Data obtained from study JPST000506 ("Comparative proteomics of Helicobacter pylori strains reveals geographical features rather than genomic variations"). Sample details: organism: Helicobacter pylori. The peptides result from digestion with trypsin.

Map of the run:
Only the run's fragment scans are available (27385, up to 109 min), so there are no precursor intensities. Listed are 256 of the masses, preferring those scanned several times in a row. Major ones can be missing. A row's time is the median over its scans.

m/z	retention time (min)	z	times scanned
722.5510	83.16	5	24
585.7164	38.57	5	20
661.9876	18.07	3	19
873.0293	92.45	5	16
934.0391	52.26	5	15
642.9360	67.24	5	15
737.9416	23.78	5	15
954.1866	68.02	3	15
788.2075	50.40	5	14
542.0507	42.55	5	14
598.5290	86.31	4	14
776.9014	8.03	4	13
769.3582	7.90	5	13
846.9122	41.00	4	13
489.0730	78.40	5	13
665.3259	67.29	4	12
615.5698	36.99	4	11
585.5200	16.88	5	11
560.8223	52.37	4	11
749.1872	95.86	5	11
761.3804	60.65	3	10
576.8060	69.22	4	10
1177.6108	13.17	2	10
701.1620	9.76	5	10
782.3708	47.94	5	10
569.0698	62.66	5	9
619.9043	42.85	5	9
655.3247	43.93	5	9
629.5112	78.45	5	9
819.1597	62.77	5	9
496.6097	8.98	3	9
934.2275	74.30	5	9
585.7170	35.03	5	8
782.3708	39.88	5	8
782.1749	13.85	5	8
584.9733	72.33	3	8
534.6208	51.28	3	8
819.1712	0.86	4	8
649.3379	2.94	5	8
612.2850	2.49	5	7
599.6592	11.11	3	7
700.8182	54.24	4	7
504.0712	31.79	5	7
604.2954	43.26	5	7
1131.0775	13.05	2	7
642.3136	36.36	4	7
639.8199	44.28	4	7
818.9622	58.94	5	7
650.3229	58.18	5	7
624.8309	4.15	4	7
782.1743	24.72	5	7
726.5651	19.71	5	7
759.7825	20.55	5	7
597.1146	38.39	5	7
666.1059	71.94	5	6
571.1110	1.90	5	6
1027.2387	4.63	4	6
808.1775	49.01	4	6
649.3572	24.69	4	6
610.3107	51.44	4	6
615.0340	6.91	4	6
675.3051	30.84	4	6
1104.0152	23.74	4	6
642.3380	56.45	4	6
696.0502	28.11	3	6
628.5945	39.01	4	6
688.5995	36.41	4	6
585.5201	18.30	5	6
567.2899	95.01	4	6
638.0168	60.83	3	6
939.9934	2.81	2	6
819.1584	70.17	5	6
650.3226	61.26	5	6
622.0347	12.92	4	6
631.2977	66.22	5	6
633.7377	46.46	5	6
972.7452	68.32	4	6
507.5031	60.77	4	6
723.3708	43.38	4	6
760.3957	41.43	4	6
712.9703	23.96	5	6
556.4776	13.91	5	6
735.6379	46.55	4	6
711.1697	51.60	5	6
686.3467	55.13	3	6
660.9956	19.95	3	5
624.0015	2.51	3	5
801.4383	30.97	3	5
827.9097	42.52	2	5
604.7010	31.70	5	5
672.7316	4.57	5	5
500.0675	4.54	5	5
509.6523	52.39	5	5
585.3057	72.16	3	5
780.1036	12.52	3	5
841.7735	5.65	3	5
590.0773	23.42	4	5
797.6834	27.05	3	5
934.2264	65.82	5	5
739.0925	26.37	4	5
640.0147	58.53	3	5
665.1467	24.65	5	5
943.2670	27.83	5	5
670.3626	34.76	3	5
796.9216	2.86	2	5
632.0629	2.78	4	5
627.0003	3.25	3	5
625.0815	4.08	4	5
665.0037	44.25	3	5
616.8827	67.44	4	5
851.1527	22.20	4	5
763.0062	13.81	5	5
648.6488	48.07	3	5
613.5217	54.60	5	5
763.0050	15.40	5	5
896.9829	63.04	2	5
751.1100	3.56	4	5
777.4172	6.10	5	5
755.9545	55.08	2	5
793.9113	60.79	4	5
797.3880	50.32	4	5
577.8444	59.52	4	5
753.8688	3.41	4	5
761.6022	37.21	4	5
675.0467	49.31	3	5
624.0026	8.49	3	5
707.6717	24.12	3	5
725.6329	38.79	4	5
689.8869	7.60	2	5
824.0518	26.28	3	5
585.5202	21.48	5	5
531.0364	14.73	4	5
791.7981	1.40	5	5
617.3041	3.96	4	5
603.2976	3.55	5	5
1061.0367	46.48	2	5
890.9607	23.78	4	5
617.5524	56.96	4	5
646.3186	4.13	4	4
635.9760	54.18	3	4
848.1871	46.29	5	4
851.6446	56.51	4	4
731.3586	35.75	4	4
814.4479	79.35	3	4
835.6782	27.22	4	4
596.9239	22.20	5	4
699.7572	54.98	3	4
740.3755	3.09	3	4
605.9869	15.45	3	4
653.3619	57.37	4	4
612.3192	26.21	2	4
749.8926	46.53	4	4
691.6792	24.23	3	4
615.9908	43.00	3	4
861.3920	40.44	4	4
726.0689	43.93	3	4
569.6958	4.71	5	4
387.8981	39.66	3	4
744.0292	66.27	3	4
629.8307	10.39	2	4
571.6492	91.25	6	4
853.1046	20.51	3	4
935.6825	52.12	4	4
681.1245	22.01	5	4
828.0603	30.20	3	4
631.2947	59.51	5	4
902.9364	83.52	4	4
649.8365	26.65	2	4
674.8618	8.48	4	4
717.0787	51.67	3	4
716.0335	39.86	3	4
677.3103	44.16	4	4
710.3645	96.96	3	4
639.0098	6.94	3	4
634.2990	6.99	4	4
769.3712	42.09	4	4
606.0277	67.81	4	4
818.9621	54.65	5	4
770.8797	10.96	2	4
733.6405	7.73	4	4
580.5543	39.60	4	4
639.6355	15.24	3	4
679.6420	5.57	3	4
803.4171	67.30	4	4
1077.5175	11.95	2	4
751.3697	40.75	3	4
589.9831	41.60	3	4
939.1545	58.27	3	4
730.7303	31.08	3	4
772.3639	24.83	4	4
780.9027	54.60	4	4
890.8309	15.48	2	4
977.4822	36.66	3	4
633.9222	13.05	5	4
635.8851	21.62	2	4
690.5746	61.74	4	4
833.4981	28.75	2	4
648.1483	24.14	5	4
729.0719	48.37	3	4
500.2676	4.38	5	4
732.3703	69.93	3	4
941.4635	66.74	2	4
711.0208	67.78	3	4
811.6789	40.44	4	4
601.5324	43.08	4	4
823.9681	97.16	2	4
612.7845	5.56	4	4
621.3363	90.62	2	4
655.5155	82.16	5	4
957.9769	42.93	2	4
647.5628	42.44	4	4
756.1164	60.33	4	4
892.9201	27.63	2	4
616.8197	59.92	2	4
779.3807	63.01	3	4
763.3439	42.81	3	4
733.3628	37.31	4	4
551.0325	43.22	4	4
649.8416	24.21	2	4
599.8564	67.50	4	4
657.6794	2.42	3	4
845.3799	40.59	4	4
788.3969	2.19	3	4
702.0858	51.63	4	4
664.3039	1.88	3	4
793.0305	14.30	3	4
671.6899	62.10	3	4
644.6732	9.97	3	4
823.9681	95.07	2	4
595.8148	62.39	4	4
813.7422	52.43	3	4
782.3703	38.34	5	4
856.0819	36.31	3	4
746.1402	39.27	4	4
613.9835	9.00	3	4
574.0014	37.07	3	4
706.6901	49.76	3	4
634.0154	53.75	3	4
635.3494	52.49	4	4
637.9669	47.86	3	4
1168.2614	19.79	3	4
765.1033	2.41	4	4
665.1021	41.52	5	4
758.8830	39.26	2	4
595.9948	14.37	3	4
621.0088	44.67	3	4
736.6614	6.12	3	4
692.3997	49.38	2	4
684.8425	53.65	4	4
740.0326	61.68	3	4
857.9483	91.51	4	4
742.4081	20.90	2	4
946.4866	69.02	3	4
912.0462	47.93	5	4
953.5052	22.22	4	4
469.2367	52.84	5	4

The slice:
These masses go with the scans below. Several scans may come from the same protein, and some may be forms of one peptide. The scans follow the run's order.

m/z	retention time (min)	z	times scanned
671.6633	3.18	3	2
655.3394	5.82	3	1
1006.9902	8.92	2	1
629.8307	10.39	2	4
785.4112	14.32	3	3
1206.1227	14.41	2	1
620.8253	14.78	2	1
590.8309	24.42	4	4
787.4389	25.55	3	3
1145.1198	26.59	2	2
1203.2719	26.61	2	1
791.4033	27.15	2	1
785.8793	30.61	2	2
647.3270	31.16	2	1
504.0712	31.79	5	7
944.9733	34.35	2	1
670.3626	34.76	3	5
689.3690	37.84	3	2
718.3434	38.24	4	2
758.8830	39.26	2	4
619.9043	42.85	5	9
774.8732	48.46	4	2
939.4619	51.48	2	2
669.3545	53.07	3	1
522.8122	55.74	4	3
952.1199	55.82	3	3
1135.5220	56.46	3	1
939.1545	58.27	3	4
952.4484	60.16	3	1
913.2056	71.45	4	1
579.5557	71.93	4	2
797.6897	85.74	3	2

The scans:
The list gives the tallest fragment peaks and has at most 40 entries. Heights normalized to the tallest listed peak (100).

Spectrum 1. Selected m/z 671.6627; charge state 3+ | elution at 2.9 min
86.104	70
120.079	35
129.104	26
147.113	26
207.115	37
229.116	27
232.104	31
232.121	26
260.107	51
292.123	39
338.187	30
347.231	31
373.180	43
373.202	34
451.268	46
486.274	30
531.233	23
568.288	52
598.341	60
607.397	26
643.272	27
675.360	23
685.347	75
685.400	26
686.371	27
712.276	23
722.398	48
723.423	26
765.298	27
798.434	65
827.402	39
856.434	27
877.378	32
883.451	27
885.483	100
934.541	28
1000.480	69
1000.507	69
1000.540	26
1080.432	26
Potential peptides: {"C(cam)VLLPDESVDSLSFLYR": "secure"}
Identified fragments: 120.079: imm F, 260.107: b2, 338.187: y2, 451.268: y3, 486.274: b4, 598.341: y4, 827.402: b7, 885.483: y7, 1000.507: y8

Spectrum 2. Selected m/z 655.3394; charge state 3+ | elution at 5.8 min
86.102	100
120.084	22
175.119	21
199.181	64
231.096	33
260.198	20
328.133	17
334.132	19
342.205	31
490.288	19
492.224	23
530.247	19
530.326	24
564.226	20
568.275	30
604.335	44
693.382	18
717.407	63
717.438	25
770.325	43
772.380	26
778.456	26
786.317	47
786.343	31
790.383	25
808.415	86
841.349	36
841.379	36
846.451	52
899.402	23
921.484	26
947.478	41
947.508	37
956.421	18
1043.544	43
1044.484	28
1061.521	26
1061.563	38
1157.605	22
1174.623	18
Potential peptides: {"ILDAFTELNTELNTELK": "secure"}
Identified fragments: 199.181: a2, 260.198: y2, 342.205: b3, 490.288: y4, 604.335: y5, 717.407: y6, 772.380: b7-H2O, 790.383: b7, 846.451: y7, 947.508: y8, 1043.544: y9-H2O, 1061.563: y9, 1157.605: y10-NH3, 1174.623: y10

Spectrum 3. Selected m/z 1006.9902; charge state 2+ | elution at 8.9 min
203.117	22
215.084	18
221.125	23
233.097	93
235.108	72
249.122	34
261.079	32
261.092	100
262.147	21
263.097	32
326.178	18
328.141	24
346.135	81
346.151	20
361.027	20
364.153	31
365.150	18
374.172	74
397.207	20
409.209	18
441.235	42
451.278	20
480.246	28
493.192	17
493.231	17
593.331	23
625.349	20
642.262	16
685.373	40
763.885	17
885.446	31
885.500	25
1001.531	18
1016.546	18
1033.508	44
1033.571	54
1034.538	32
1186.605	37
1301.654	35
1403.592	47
Potential peptides: {"C(cam)VLLPDESVDSLSFLYR": "uncertain"}
Identified fragments: 685.373: y5, 885.500: y7, 1186.605: y10

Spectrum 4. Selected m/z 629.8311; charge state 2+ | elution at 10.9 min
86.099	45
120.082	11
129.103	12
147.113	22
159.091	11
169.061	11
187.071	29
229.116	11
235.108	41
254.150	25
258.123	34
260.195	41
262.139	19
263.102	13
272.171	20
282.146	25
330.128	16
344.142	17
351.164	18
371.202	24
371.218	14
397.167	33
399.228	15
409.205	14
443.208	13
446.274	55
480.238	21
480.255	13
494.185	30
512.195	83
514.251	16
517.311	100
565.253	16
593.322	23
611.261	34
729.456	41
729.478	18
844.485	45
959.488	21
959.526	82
Potential peptides: {"EGLDDVIAWIK": "secure"}
Identified fragments: 86.099: imm L/I, 129.103: y1-H2O, 147.113: y1, 159.091: imm W, 169.061: b2-H2O, 187.071: b2, 229.116: internal LD, 258.123: internal AW, 260.195: y2, 282.146: b3-H2O, 330.128: internal DDV, 344.142: internal LDD, 397.167: b4-H2O, 446.274: y3, 480.255: y8(2+), 512.195: b5-H2O, 517.311: y4, 611.261: b6-H2O, 729.456: y6, 844.485: y7, 959.526: y8

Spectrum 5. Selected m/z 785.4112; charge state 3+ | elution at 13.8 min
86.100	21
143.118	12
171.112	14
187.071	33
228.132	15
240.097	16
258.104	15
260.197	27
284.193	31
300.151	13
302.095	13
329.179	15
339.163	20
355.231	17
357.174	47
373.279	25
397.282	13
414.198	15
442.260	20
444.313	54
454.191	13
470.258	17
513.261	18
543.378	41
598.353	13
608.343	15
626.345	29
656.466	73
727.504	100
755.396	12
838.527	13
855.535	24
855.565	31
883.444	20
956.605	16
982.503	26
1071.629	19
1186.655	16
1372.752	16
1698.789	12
Potential peptides: {"GLGEIGVEQVDADDTQALVALIK": "secure"}
Identified fragments: 143.118: a2, 171.112: b2, 187.071: internal GE, 228.132: b3, 240.097: internal EQ-H2O, 258.104: internal EQ, 260.197: y2, 284.193: internal ALV, 300.151: internal LGE, 302.095: internal DAD, 329.179: a4, 339.163: b4-H2O, 355.231: internal ALVA, 357.174: b4, 373.279: y3, 414.198: internal GVEQ, 442.260: a5, 444.313: y4, 470.258: b5, 543.378: y5, 598.353: a7, 608.343: b7-H2O, 626.345: b7, 656.466: y6, 727.504: y7, 755.396: b8, 838.527: y8-NH3, 855.565: y8, 883.444: b9, 956.605: y9, 982.503: b10, 1071.629: y10, 1186.655: y11, 1698.789: b17

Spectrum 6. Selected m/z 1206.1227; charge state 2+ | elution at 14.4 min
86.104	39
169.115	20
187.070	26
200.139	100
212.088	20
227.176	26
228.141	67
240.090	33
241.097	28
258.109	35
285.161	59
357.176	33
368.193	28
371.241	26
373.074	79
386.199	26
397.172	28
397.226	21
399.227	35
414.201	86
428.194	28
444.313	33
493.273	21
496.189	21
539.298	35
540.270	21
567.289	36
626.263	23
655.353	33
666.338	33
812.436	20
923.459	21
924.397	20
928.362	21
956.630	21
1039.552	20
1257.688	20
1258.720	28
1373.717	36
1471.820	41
Potential peptides: {"(cam)-GLGEIGVEQVDADDTQALVALIK": "outside chance"}
Identified fragments: 200.139: a2, 228.141: b2, 285.161: b3, 399.227: internal EIGV, 414.201: b4, 444.313: y4, 812.436: b8, 923.459: b9-NH3, 956.630: y9, 1039.552: b10, 1257.688: y12, 1471.820: y14

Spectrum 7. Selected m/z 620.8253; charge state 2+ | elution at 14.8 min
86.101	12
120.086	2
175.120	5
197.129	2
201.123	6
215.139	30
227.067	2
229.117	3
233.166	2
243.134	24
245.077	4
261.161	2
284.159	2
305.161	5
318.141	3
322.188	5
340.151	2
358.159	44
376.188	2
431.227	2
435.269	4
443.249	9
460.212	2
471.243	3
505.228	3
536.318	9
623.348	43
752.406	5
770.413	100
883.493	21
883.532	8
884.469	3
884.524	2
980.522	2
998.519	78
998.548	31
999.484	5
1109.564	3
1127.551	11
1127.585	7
Potential peptides: {"LEDIFSTLFR": "secure"}
Identified fragments: 175.120: y1, 201.123: internal DI-CO, 215.139: a2, 227.067: internal ED-H2O, 229.117: internal DI, 233.166: internal IF-CO, 243.134: b2, 245.077: internal ED, 261.161: internal IF, 305.161: y2-NH3, 322.188: y2, 340.151: b3-H2O, 358.159: b3, 376.188: internal DIF, 435.269: y3, 443.249: a4, 471.243: b4, 505.228: internal EDIF, 536.318: y4, 623.348: y5, 752.406: y6-H2O, 770.413: y6, 883.493: y7, 980.522: y8-H2O, 998.519: y8, 1109.564: y9-H2O, 1127.585: y9

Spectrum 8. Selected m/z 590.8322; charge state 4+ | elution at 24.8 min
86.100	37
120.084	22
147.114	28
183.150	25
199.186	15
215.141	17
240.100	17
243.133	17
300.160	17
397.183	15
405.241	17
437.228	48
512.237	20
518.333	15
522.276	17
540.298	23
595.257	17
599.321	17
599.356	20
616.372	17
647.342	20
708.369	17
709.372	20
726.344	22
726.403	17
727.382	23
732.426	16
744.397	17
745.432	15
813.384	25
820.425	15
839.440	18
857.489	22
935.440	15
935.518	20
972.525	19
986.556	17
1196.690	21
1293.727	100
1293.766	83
Potential peptides: {"ADIETLTIPIPPLEIQQEIVK": "probable"}
Identified fragments: 86.100: imm L/I, 147.114: y1, 300.160: b3, 512.237: b5-H2O, 518.333: internal PIPPL, 616.372: y5, 726.403: y6-H2O, 839.440: b8-H2O, 986.556: y8, 1196.690: y10, 1293.727: y11

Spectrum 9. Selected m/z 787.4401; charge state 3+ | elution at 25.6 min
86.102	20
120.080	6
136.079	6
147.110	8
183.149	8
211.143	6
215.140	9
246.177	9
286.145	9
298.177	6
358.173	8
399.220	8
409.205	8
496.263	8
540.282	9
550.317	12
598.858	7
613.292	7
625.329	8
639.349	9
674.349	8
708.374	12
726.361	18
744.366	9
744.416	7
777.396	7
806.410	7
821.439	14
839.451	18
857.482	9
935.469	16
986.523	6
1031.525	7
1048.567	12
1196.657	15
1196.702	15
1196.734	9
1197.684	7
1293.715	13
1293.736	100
Same neutral mass as scan 8, at another charge. Shared peaks include scan 8's y1, y10 and y11.
Potential peptides: {"ADIETLTIPIPPLEIQQEIVK": "probable"}
Identified fragments: 147.110: y1, 183.149: internal IP-CO, 211.143: internal IP, 246.177: y2, 550.317: y9(2+), 598.858: y10(2+), 625.329: b6-H2O, 726.361: b7-H2O, 744.366: b7, 744.416: y6, 839.451: b8-H2O, 1196.702: y10, 1293.736: y11

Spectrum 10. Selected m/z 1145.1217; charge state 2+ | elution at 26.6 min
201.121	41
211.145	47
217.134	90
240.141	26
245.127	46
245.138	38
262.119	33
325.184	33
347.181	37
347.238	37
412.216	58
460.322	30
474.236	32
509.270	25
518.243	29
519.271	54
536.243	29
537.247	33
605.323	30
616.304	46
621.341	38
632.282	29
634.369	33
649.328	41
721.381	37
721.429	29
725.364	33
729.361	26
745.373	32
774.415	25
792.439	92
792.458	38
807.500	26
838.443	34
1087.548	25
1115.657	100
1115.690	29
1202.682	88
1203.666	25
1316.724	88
Potential peptides: {"MILSGFNPLNSPLIASSSLSLK": "probable"}
Identified fragments: 201.121: internal LS, 217.134: a2, 245.127: b2, 325.184: internal NPL, 412.216: internal PLNS, 634.369: y6, 649.328: b6, 745.373: b7-H2O, 774.415: y8-H2O, 792.439: y8, 1087.548: b10, 1115.657: y11, 1202.682: y12, 1316.724: y13

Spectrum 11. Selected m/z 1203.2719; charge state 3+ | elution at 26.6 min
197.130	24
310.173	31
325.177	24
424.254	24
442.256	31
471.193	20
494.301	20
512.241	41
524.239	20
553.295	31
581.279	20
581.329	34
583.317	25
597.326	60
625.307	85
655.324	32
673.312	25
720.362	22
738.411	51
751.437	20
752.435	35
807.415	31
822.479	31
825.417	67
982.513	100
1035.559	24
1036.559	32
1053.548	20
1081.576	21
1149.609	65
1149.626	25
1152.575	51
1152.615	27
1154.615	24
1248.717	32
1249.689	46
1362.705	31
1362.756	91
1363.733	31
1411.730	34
Potential peptides: {"AEIMDLLSPIGDVYQAGTLSGNPLAVC(cam)AGLSALYK": "probable"}
Identified fragments: 310.173: y2, 494.301: y4, 581.329: y5, 655.324: b6-H2O, 673.312: b6, 751.437: y7, 822.479: y8, 982.513: y9, 1081.576: y10, 1152.615: y11, 1362.756: y13, 1411.730: y28(2+)

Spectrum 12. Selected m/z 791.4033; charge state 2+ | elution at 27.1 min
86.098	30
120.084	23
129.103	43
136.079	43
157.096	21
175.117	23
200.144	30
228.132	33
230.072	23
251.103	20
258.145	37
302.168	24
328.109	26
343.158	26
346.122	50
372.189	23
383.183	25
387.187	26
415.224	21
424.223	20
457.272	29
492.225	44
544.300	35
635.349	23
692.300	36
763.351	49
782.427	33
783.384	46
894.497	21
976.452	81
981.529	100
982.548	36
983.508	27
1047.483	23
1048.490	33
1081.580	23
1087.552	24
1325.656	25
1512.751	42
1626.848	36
Potential peptides: {"GVTEDVSLFIM(ox)NLK": "probable"}
Identified fragments: 86.098: imm L/I, 129.103: a2, 157.096: b2, 258.145: b3, 328.109: internal TED-H2O, 346.122: internal TED, 387.187: b4, 457.272: y4-CH4SO, 783.384: b8-H2O, 894.497: y7, 981.529: y8

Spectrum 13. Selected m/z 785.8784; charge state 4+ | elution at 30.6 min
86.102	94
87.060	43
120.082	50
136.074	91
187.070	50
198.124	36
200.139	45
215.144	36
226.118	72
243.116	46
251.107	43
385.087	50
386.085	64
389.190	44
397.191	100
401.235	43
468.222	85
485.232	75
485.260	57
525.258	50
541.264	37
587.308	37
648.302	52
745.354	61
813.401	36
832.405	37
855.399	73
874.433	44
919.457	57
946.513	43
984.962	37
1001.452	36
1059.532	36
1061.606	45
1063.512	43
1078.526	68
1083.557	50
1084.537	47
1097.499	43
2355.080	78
Potential peptides: {"QVWAYPQIGEMDSYLLYHEELESLVK": "uncertain"}
Identified fragments: 136.074: imm Y, 200.139: a2, 397.191: b3-NH3, 468.222: b4-NH3, 485.260: b4, 525.258: internal PQIGE, 648.302: b5, 745.354: b6, 855.399: b7-H2O, 919.457: y15(2+), 946.513: y8, 984.962: y16(2+), 1083.557: y9

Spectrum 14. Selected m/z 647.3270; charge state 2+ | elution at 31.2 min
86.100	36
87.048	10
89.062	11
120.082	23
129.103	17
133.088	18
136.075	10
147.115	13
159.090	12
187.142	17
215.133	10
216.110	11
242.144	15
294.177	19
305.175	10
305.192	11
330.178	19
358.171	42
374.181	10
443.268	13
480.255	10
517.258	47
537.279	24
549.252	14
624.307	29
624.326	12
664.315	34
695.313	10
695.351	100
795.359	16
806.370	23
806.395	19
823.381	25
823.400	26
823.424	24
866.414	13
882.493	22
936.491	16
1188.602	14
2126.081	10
Potential peptides: {"(pyro)-QFVLQASGWFK": "secure"}
Identified fragments: 120.082: imm F, 159.090: imm W, 294.177: y2, 330.178: a3, 358.171: b3, 480.255: y3, 537.279: y4, 624.307: y5, 695.351: y6, 806.370: y7-NH3, 823.400: y7, 936.491: y8

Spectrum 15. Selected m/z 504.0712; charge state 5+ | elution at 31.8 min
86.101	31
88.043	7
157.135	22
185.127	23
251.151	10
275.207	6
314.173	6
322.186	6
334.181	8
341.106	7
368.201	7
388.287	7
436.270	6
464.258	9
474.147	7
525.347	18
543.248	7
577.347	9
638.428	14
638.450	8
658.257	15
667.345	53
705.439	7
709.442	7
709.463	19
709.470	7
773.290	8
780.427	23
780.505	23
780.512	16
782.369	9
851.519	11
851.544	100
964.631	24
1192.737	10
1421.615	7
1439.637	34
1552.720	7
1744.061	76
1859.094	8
Potential peptides: {"ALEDNDDPNRIADLIAAALHLKK": "secure"}
Identified fragments: 157.135: a2, 185.127: b2, 251.151: internal LH, 275.207: y2, 314.173: b3, 322.186: internal ALH, 368.201: internal PNR, 388.287: y3, 474.147: internal EDND, 525.347: y4, 543.248: b5, 638.428: y5, 658.257: b6, 709.470: y6, 773.290: b7, 780.512: y7, 851.544: y8, 964.631: y9, 1192.737: y11, 1421.615: b13-H2O, 1439.637: b13, 1552.720: b14, 1744.061: y16, 1859.094: y17

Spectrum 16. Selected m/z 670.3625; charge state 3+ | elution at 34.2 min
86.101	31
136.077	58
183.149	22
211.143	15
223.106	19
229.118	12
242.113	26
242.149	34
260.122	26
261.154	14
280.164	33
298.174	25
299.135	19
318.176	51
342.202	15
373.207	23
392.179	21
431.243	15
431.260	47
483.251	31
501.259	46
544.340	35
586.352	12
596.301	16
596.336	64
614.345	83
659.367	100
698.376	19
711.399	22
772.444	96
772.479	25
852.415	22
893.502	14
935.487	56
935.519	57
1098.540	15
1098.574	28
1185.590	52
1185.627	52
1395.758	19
Potential peptides: {"LQTSAIPLSYYLDILGNK": "secure"}
Identified fragments: 136.077: imm Y, 183.149: internal IP-CO, 211.143: internal IP, 229.118: internal LD, 242.113: internal TSA-H2O, 242.149: b2, 260.122: internal TSA, 261.154: y2, 280.164: internal PLS-H2O, 298.174: internal PLS, 318.176: y3, 342.202: internal LDI, 373.207: internal TSAI, 392.179: internal YLD, 431.260: y4, 483.251: b5-H2O, 501.259: b5, 544.340: y5, 586.352: a6, 596.336: b6-H2O, 614.345: b6, 659.367: y6, 698.376: y12(2+), 711.399: b7, 772.444: y7, 893.502: b9-H2O, 935.519: y8, 1098.574: y9, 1185.627: y10, 1395.758: y12

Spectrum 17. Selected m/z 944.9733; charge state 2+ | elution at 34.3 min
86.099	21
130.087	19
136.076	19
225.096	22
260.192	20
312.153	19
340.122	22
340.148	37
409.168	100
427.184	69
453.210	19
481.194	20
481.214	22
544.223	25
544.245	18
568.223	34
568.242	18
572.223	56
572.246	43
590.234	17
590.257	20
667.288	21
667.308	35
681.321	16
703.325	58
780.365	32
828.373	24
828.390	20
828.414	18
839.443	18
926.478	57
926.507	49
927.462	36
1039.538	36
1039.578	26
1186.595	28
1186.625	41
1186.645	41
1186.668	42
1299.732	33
Potential peptides: {"(pyro)-QDLSYLFISHDLDVIK": "probable"}
Identified fragments: 86.099: imm L/I, 130.087: y1-NH3, 136.076: imm Y, 225.096: internal SH, 260.192: y2, 312.153: a3, 340.148: b3, 409.168: b4-H2O, 427.184: b4, 453.210: internal ISHD, 572.246: b5-H2O, 590.234: b5, 703.325: b6, 926.507: y8, 1039.578: y9, 1186.645: y10, 1299.732: y11

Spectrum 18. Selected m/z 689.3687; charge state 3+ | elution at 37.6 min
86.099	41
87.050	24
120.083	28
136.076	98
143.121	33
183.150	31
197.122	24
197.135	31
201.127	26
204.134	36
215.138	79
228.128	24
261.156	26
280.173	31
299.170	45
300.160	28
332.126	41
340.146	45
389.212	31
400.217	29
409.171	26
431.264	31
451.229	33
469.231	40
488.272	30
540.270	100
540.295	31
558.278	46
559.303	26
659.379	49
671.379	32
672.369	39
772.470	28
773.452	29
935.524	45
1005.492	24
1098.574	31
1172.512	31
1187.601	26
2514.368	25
Relative to scan 16, this peptide measures about 57.02 Da heavier. Shared peaks include that scan's y2, y4, y6, y8 and y9. Moved by the same mass: scan 16's b2 to 299.170, b5 to 558.278, b6 to 671.379.
Potential peptides: {"(cam)-LQTSAIPLSYYLDILGNK": "favoured"}
Identified fragments: 86.099: imm L/I, 136.076: imm Y, 261.156: y2, 299.170: b2, 400.217: b3, 431.264: y4, 469.231: b4-H2O, 540.270: b5-H2O, 558.278: b5, 659.379: y6, 671.379: b6, 772.470: y7, 935.524: y8, 1098.574: y9

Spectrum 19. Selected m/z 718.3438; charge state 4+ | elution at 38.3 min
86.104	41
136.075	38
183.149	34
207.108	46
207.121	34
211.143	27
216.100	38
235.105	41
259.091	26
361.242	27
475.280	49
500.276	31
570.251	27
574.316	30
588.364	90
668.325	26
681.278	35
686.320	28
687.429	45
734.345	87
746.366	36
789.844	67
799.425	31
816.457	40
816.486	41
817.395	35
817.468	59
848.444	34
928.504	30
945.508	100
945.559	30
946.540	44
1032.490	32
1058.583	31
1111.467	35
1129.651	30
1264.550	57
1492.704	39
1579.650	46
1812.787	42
Potential peptides: {"YAPLSDEHTTM(ox)TYSQALEEVLNTLK": "probable"}
Identified fragments: 136.075: imm Y, 207.108: a2, 235.105: b2, 361.242: y3, 475.280: y4, 588.364: y5, 687.429: y6, 816.486: y7, 928.504: y8-NH3, 945.508: y8, 1058.583: y9, 1129.651: y10, 1812.787: b16

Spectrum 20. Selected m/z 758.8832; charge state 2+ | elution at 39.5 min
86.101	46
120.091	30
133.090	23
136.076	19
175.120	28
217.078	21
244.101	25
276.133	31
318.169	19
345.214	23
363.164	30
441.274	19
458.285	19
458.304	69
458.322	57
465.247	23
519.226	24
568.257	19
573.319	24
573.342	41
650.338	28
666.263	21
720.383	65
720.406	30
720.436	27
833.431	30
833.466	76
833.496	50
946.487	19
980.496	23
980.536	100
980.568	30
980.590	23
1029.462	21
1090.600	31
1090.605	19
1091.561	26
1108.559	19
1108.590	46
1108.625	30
Potential peptides: {"SSSFQFLFDLGLR": "secure"}
Identified fragments: 175.120: y1, 458.304: y4, 519.226: b5-H2O, 573.342: y5, 720.406: y6, 833.496: y7, 980.568: y8, 1090.605: y9-H2O, 1108.625: y9

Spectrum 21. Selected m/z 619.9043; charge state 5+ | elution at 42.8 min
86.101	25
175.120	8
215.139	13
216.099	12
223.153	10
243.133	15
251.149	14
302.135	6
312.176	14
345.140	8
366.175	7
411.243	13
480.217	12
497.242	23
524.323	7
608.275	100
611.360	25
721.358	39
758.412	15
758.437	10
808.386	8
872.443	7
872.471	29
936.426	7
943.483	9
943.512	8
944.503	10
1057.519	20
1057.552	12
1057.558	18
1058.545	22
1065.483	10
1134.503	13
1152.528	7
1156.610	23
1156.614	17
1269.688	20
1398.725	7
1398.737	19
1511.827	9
Potential peptides: {"HIDNQISQESVDSMIEIVNANFSLVHR": "secure"}
Identified fragments: 175.120: y1, 215.139: internal IE-CO, 216.099: internal SQ, 223.153: a2, 243.133: internal IE, 251.149: b2, 302.135: internal SVD, 312.176: y2, 345.140: internal SQE, 366.175: b3, 411.243: y3, 480.217: b4, 524.323: y4, 608.275: b5, 611.360: y5, 721.358: b6, 758.437: y6, 808.386: b7, 872.471: y7, 943.512: y8, 1057.552: y9, 1065.483: b9, 1134.503: b10-H2O, 1152.528: b10, 1156.614: y10, 1269.688: y11, 1398.737: y12, 1511.827: y13

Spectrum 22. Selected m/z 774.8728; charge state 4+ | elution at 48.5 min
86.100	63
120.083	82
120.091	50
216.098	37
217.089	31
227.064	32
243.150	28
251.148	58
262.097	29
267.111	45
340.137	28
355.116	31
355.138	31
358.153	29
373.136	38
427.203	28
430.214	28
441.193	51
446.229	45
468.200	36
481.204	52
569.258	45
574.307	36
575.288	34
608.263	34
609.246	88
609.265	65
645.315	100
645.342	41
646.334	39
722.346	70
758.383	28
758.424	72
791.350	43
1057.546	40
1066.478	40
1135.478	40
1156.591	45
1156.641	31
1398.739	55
Compared with scan 21, this peptide measures about 0.98 Da heavier. Shared peaks include that scan's b2, y6, y9 and y12. Moved by the same mass: scan 21's b4 to 481.204, b5 to 609.265, b6 to 722.346, b9 to 1066.478.
Potential peptides: {"HIDN(deam)QISQESVDSMIEIVNANFSLVHR": "probable"}
Identified fragments: 120.083: imm F, 251.148: b2, 481.204: b4, 609.265: b5, 722.346: b6, 758.424: y6, 1057.546: y9, 1066.478: b9, 1156.641: y10, 1398.739: y12

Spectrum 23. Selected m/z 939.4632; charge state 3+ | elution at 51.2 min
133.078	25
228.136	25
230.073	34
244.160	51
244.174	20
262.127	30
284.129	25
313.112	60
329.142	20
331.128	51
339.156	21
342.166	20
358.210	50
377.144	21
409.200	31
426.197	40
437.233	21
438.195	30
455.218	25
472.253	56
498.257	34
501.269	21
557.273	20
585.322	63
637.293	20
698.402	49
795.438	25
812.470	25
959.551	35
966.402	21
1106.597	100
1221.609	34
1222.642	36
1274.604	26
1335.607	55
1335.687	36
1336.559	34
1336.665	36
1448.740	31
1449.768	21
Potential peptides: no peptide assigned

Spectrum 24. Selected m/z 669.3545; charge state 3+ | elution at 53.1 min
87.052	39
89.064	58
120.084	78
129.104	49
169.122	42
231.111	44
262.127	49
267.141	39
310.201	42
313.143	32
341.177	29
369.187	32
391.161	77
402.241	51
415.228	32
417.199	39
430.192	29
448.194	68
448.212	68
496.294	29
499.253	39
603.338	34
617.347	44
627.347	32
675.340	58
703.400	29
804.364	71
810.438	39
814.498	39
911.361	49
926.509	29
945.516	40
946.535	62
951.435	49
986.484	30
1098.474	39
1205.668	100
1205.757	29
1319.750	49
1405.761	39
Potential peptides: {"GVTEDVSLFIMNLK(cam)NIR": "outside chance", "GVTEDVSLFIM(cam)NLKNIR": "outside chance"}
Identified fragments (first sequence): 129.104: a2, 402.241: y3, 603.338: y9(2+), 703.400: y11(2+), 810.438: y13(2+), 945.516: y7, 1205.668: y9, 1405.761: y11

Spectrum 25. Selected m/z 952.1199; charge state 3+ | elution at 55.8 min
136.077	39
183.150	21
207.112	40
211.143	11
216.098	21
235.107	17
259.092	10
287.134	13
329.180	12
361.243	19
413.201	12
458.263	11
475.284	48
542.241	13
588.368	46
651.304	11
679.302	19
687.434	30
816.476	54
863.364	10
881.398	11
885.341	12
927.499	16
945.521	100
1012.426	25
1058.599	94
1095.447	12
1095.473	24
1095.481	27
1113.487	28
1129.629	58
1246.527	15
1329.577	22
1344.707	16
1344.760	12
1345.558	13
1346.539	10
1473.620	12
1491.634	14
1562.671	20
Against scan 19, the neutral mass is about 16.01 Da lighter. Shared peaks include scan 19's y3, y4, y5, y6, y7, y8, y9 and y10.
Potential peptides: {"YAPLSDEHTTMTYSQALEEVLNTLK": "probable"}
Identified fragments: 136.077: imm Y, 207.112: a2, 211.143: internal PL, 216.098: internal SQ, 235.107: b2, 259.092: internal EE, 287.134: internal SQA, 329.180: internal LNT, 361.243: y3, 413.201: internal PLSD, 458.263: y4-NH3, 475.284: y4, 542.241: internal PLSDE, 588.368: y5, 679.302: internal PLSDEH, 687.434: y6, 816.476: y7, 863.364: b15(2+), 927.499: y8-H2O, 945.521: y8, 1058.599: y9, 1129.629: y10, 1246.527: b11, 1329.577: b12-H2O, 1344.707: y12

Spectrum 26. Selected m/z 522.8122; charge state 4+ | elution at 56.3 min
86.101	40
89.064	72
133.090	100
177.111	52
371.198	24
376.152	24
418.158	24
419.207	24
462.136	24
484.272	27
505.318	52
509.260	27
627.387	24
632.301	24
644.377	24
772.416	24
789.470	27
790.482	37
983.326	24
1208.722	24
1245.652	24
Potential peptides: not identified

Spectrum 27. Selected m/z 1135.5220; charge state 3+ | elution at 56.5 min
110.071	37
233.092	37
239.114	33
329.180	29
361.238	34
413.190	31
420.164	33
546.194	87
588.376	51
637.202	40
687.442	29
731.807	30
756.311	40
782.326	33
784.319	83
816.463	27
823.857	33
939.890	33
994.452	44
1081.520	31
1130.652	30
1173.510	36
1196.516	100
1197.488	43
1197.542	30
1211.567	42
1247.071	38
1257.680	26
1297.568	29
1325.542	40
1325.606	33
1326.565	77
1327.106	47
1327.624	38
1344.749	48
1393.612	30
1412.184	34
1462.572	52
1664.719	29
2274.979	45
Potential peptides: {"DYDRYAPLSDEHTTMTYSQALEEVLNTLK selected as M+1": "probable"}
Identified fragments: 110.071: imm H, 233.092: internal TM, 239.114: internal HT, 329.180: internal LNT, 361.238: y3, 588.376: y5, 687.442: y6, 731.807: b12(2+), 782.326: b13(2+), 784.319: b6, 823.857: b14-H2O(2+), 939.890: b16-H2O(2+), 994.452: b8, 1173.510: b20(2+), 1196.516: b10, 1297.568: a11, 1325.542: b11, 1344.749: y12, 1664.719: b14, 2274.979: b19

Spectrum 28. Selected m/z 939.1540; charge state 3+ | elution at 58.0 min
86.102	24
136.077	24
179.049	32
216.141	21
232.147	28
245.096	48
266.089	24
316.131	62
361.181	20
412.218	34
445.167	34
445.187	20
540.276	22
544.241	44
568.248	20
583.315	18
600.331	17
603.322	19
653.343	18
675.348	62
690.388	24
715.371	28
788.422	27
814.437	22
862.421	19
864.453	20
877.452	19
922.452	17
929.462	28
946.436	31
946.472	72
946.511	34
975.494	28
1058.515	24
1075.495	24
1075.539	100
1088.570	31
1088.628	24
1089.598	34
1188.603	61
Potential peptides: {"DAVSKVDFILPSLNQLEGTITNVEGR": "uncertain", "DAVSKVDFILPSLNQIEGTITNVEGR": "uncertain"}
Identified fragments (first sequence): 361.181: y3, 412.218: internal PSLN, 540.276: internal PSLNQ, 583.315: b6-NH3, 600.331: b6, 675.348: y6, 715.371: b7, 788.422: y7, 814.437: b15(2+), 862.421: b8, 864.453: y16(2+), 929.462: y9-NH3, 946.511: y9, 1058.515: y10-NH3, 1075.539: y10, 1188.603: y11

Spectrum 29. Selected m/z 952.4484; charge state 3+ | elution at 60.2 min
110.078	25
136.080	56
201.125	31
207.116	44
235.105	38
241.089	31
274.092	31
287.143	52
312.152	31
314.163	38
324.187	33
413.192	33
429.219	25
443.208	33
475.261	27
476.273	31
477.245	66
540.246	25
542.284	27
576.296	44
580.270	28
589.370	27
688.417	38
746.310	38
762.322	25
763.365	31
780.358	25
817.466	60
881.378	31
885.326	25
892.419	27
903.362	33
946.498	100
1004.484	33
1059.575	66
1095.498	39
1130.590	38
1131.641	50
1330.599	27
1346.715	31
Relative to scan 25, the neutral mass is about 0.99 Da heavier. Shared peaks include that scan's b2. Shifted by that mass: that scan's y4 to 476.273, y6 to 688.417, y7 to 817.466, y8 to 946.498, y9 to 1059.575.
Potential peptides: {"YAPLSDEHTTMTYSQALEEVLN(deam)TLK": "favoured"}
Identified fragments: 207.116: a2, 235.105: b2, 443.208: internal ALEE, 476.273: y4, 688.417: y6, 817.466: y7, 946.498: y8, 1059.575: y9

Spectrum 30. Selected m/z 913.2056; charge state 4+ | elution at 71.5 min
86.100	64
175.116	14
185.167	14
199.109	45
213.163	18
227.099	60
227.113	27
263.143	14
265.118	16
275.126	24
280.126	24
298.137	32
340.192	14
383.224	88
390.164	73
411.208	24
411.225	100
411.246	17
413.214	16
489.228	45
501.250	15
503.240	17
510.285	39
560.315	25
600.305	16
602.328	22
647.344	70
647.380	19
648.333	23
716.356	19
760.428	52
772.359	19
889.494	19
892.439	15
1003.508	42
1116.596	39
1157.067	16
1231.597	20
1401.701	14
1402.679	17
Potential peptides: {"(pyro)-QSVIVLPEYVINPFFHHNMGLDLNEISAQSVR": "probable"}
Identified fragments: 175.116: y1, 280.126: b3-H2O, 298.137: b3, 383.224: a4, 390.164: internal PEY, 411.225: b4, 489.228: internal PEYV, 510.285: b5, 560.315: y5, 647.344: y6, 716.356: internal PEYVIN, 760.428: y7, 892.439: y16(2+), 1003.508: y9, 1116.596: y10

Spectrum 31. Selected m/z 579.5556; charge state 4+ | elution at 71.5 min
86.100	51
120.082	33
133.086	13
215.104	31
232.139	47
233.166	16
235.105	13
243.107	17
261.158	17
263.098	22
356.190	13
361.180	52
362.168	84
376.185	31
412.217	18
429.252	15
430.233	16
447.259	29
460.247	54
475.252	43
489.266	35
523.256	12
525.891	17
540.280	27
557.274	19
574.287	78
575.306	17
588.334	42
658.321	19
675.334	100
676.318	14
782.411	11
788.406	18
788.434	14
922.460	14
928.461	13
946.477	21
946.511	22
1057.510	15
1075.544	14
Potential peptides: {"VDFILPSLNQLEGTITNVEGR": "uncertain", "VDFILPSLNQIEGTITNVEGR": "uncertain", "VDFILPSLNQIEGTLTNVEGR": "outside chance"}
Identified fragments (first sequence): 120.082: imm F, 215.104: b2, 232.139: y2, 235.105: internal DF-CO, 243.107: internal NQ, 261.158: internal FI, 263.098: internal DF, 356.190: internal LNQ, 361.180: y3, 362.168: b3, 376.185: internal DFI, 412.217: internal PSLN, 447.259: a4, 460.247: y4, 475.252: b4, 489.266: y18(4+), 557.274: y5-NH3, 574.287: y5, 575.306: precursor-NH3(4+), 588.334: b5, 658.321: y6-NH3, 675.334: y6, 788.434: y7, 928.461: y9-H2O, 946.511: y9, 1057.510: y10-H2O, 1075.544: y10

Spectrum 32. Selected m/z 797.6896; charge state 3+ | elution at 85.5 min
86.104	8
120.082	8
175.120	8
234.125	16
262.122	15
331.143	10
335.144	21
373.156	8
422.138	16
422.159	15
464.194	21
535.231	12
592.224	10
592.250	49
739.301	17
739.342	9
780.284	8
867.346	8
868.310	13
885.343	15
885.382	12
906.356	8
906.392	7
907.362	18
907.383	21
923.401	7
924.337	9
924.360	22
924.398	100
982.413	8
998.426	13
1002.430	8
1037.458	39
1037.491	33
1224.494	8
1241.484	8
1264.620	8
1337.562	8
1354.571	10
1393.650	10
Potential peptides: {"NFC(cam)YTQALENLLQGFGAEC(cam)R": "secure"}
Identified fragments: 120.082: imm F, 175.120: y1, 234.125: a2, 262.122: b2, 335.144: y2, 464.194: y3, 535.231: y4, 592.250: y5, 867.346: b7-H2O, 885.343: b7, 906.392: y8-H2O, 907.383: y8-NH3, 924.398: y8, 998.426: b8, 1037.491: y9, 1224.494: b10-NH3, 1264.620: y11, 1337.562: b11-NH3, 1393.650: y12

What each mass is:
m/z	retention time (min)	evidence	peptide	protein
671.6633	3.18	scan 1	C(cam)VLLPDESVDSLSFLYR	NADH-quinone oxidoreductase (A0A7G1HP99) (or a close relative)
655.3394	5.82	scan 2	ILDAFTELNTELNTELK	a variant or close relative of Restriction endonuclease subunit S (A0ABD7CC81)
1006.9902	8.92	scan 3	C(cam)VLLPDESVDSLSFLYR (uncertain)	NADH-quinone oxidoreductase (A0A7G1HP99) (or a close relative), if the peptide is right
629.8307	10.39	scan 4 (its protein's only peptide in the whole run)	EGLDDVIAWIK	ureG (rests on one peptide)
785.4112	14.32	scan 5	GLGEIGVEQVDADDTQALVALIK	Saccharopine dehydrogenase family protein (A0A0M0MVJ3)
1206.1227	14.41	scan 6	(cam)-GLGEIGVEQVDADDTQALVALIK (only a guess)	Saccharopine dehydrogenase family protein (A0A0M0MVJ3), if the peptide is right
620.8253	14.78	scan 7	LEDIFSTLFR	M3 family oligoendopeptidase (A0A7K1NZH6)
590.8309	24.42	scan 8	ADIETLTIPIPPLEIQQEIVK	a variant or close relative of Restriction endonuclease subunit S (A0ABD7CC81)
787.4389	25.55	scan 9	ADIETLTIPIPPLEIQQEIVK	a variant or close relative of Restriction endonuclease subunit S (A0ABD7CC81)
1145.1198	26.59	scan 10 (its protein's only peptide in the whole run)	MILSGFNPLNSPLIASSSLSLK	NADH-ubiquinone oxidoreductase subunit F (A0AAD1DA93) (rests on one peptide)
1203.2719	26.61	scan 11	AEIMDLLSPIGDVYQAGTLSGNPLAVC(cam)AGLSALYK	a variant or close relative of hemL
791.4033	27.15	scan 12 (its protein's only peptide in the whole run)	GVTEDVSLFIM(ox)NLK	rpoA (rests on one peptide)
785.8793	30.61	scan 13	QVWAYPQIGEMDSYLLYHEELESLVK (uncertain)	Saccharopine dehydrogenase family protein (A0A0M0MVJ3), if the peptide is right
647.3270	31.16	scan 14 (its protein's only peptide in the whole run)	(pyro)-QFVLQASGWFK	rbfA (rests on one peptide)
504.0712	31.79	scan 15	ALEDNDDPNRIADLIAAALHLKK	lon
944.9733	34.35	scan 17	(pyro)-QDLSYLFISHDLDVIK	ABC transporter ATP-binding protein (A0AAE7ANM6)
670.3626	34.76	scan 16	LQTSAIPLSYYLDILGNK	hopF
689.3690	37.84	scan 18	(cam)-LQTSAIPLSYYLDILGNK (uncertain)	hopF, if the peptide is right
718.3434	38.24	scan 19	YAPLSDEHTTM(ox)TYSQALEEVLNTLK	M3 family oligoendopeptidase (A0A7K1NZH6)
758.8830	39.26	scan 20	SSSFQFLFDLGLR	hopF
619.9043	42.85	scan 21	HIDNQISQESVDSMIEIVNANFSLVHR	M3 family oligoendopeptidase (A0A7K1NZH6)
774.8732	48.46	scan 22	HIDN(deam)QISQESVDSMIEIVNANFSLVHR	M3 family oligoendopeptidase (A0A7K1NZH6)
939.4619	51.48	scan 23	unlabelled	-
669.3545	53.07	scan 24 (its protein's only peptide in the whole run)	GVTEDVSLFIMNLK(cam)NIR (only a guess)	rpoA, if the peptide is right (rests on one peptide)
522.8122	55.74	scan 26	unlabelled	-
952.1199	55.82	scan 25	YAPLSDEHTTMTYSQALEEVLNTLK	M3 family oligoendopeptidase (A0A7K1NZH6)
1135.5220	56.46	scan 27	DYDRYAPLSDEHTTMTYSQALEEVLNTLK selected as M+1	M3 family oligoendopeptidase (A0A7K1NZH6)
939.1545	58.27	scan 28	DAVSKVDFILPSLNQLEGTITNVEGR (I or L uncertain)	NADH-quinone oxidoreductase subunit G (A0A7Z6V1K2)
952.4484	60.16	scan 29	YAPLSDEHTTMTYSQALEEVLN(deam)TLK (uncertain)	M3 family oligoendopeptidase (A0A7K1NZH6), if the peptide is right
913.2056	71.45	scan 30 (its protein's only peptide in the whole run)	(pyro)-QSVIVLPEYVINPFFHHNMGLDLNEISAQSVR	Carbon-nitrogen hydrolase family protein (A0AAW8XDX6) (rests on one peptide)
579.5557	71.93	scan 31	VDFILPSLNQLEGTITNVEGR (I or L uncertain)	NADH-quinone oxidoreductase subunit G (A0A7Z6V1K2)
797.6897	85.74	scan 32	NFC(cam)YTQALENLLQGFGAEC(cam)R	mboIIM

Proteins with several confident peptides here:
- Scans 2, 8 and 9: 2 peptides of Restriction endonuclease subunit S (HGK51_03860, A0ABD7CC81) or of its close relatives.
- Scans 7, 19, 21, 22, 25 and 27: 4 peptides of M3 family oligoendopeptidase (F7218_01730, A0A7K1NZH6). These scans cover residues 239-265, 280-308 and 426-435 of its 578 residues. Scan 29 may belong here too.
- Scans 16 and 20: 2 peptides of Hop family outer membrane protein HopF (hopF, A0A7K1NYD2). These scans cover residues 65-82 and 414-426 of its 480 residues. Scan 18 may belong here too.
- Scans 28 and 31: 2 peptides of NADH-quinone oxidoreductase subunit G (EGV97_01445, A0A7Z6V1K2). These scans cover residues 637-662 of its 854 residues.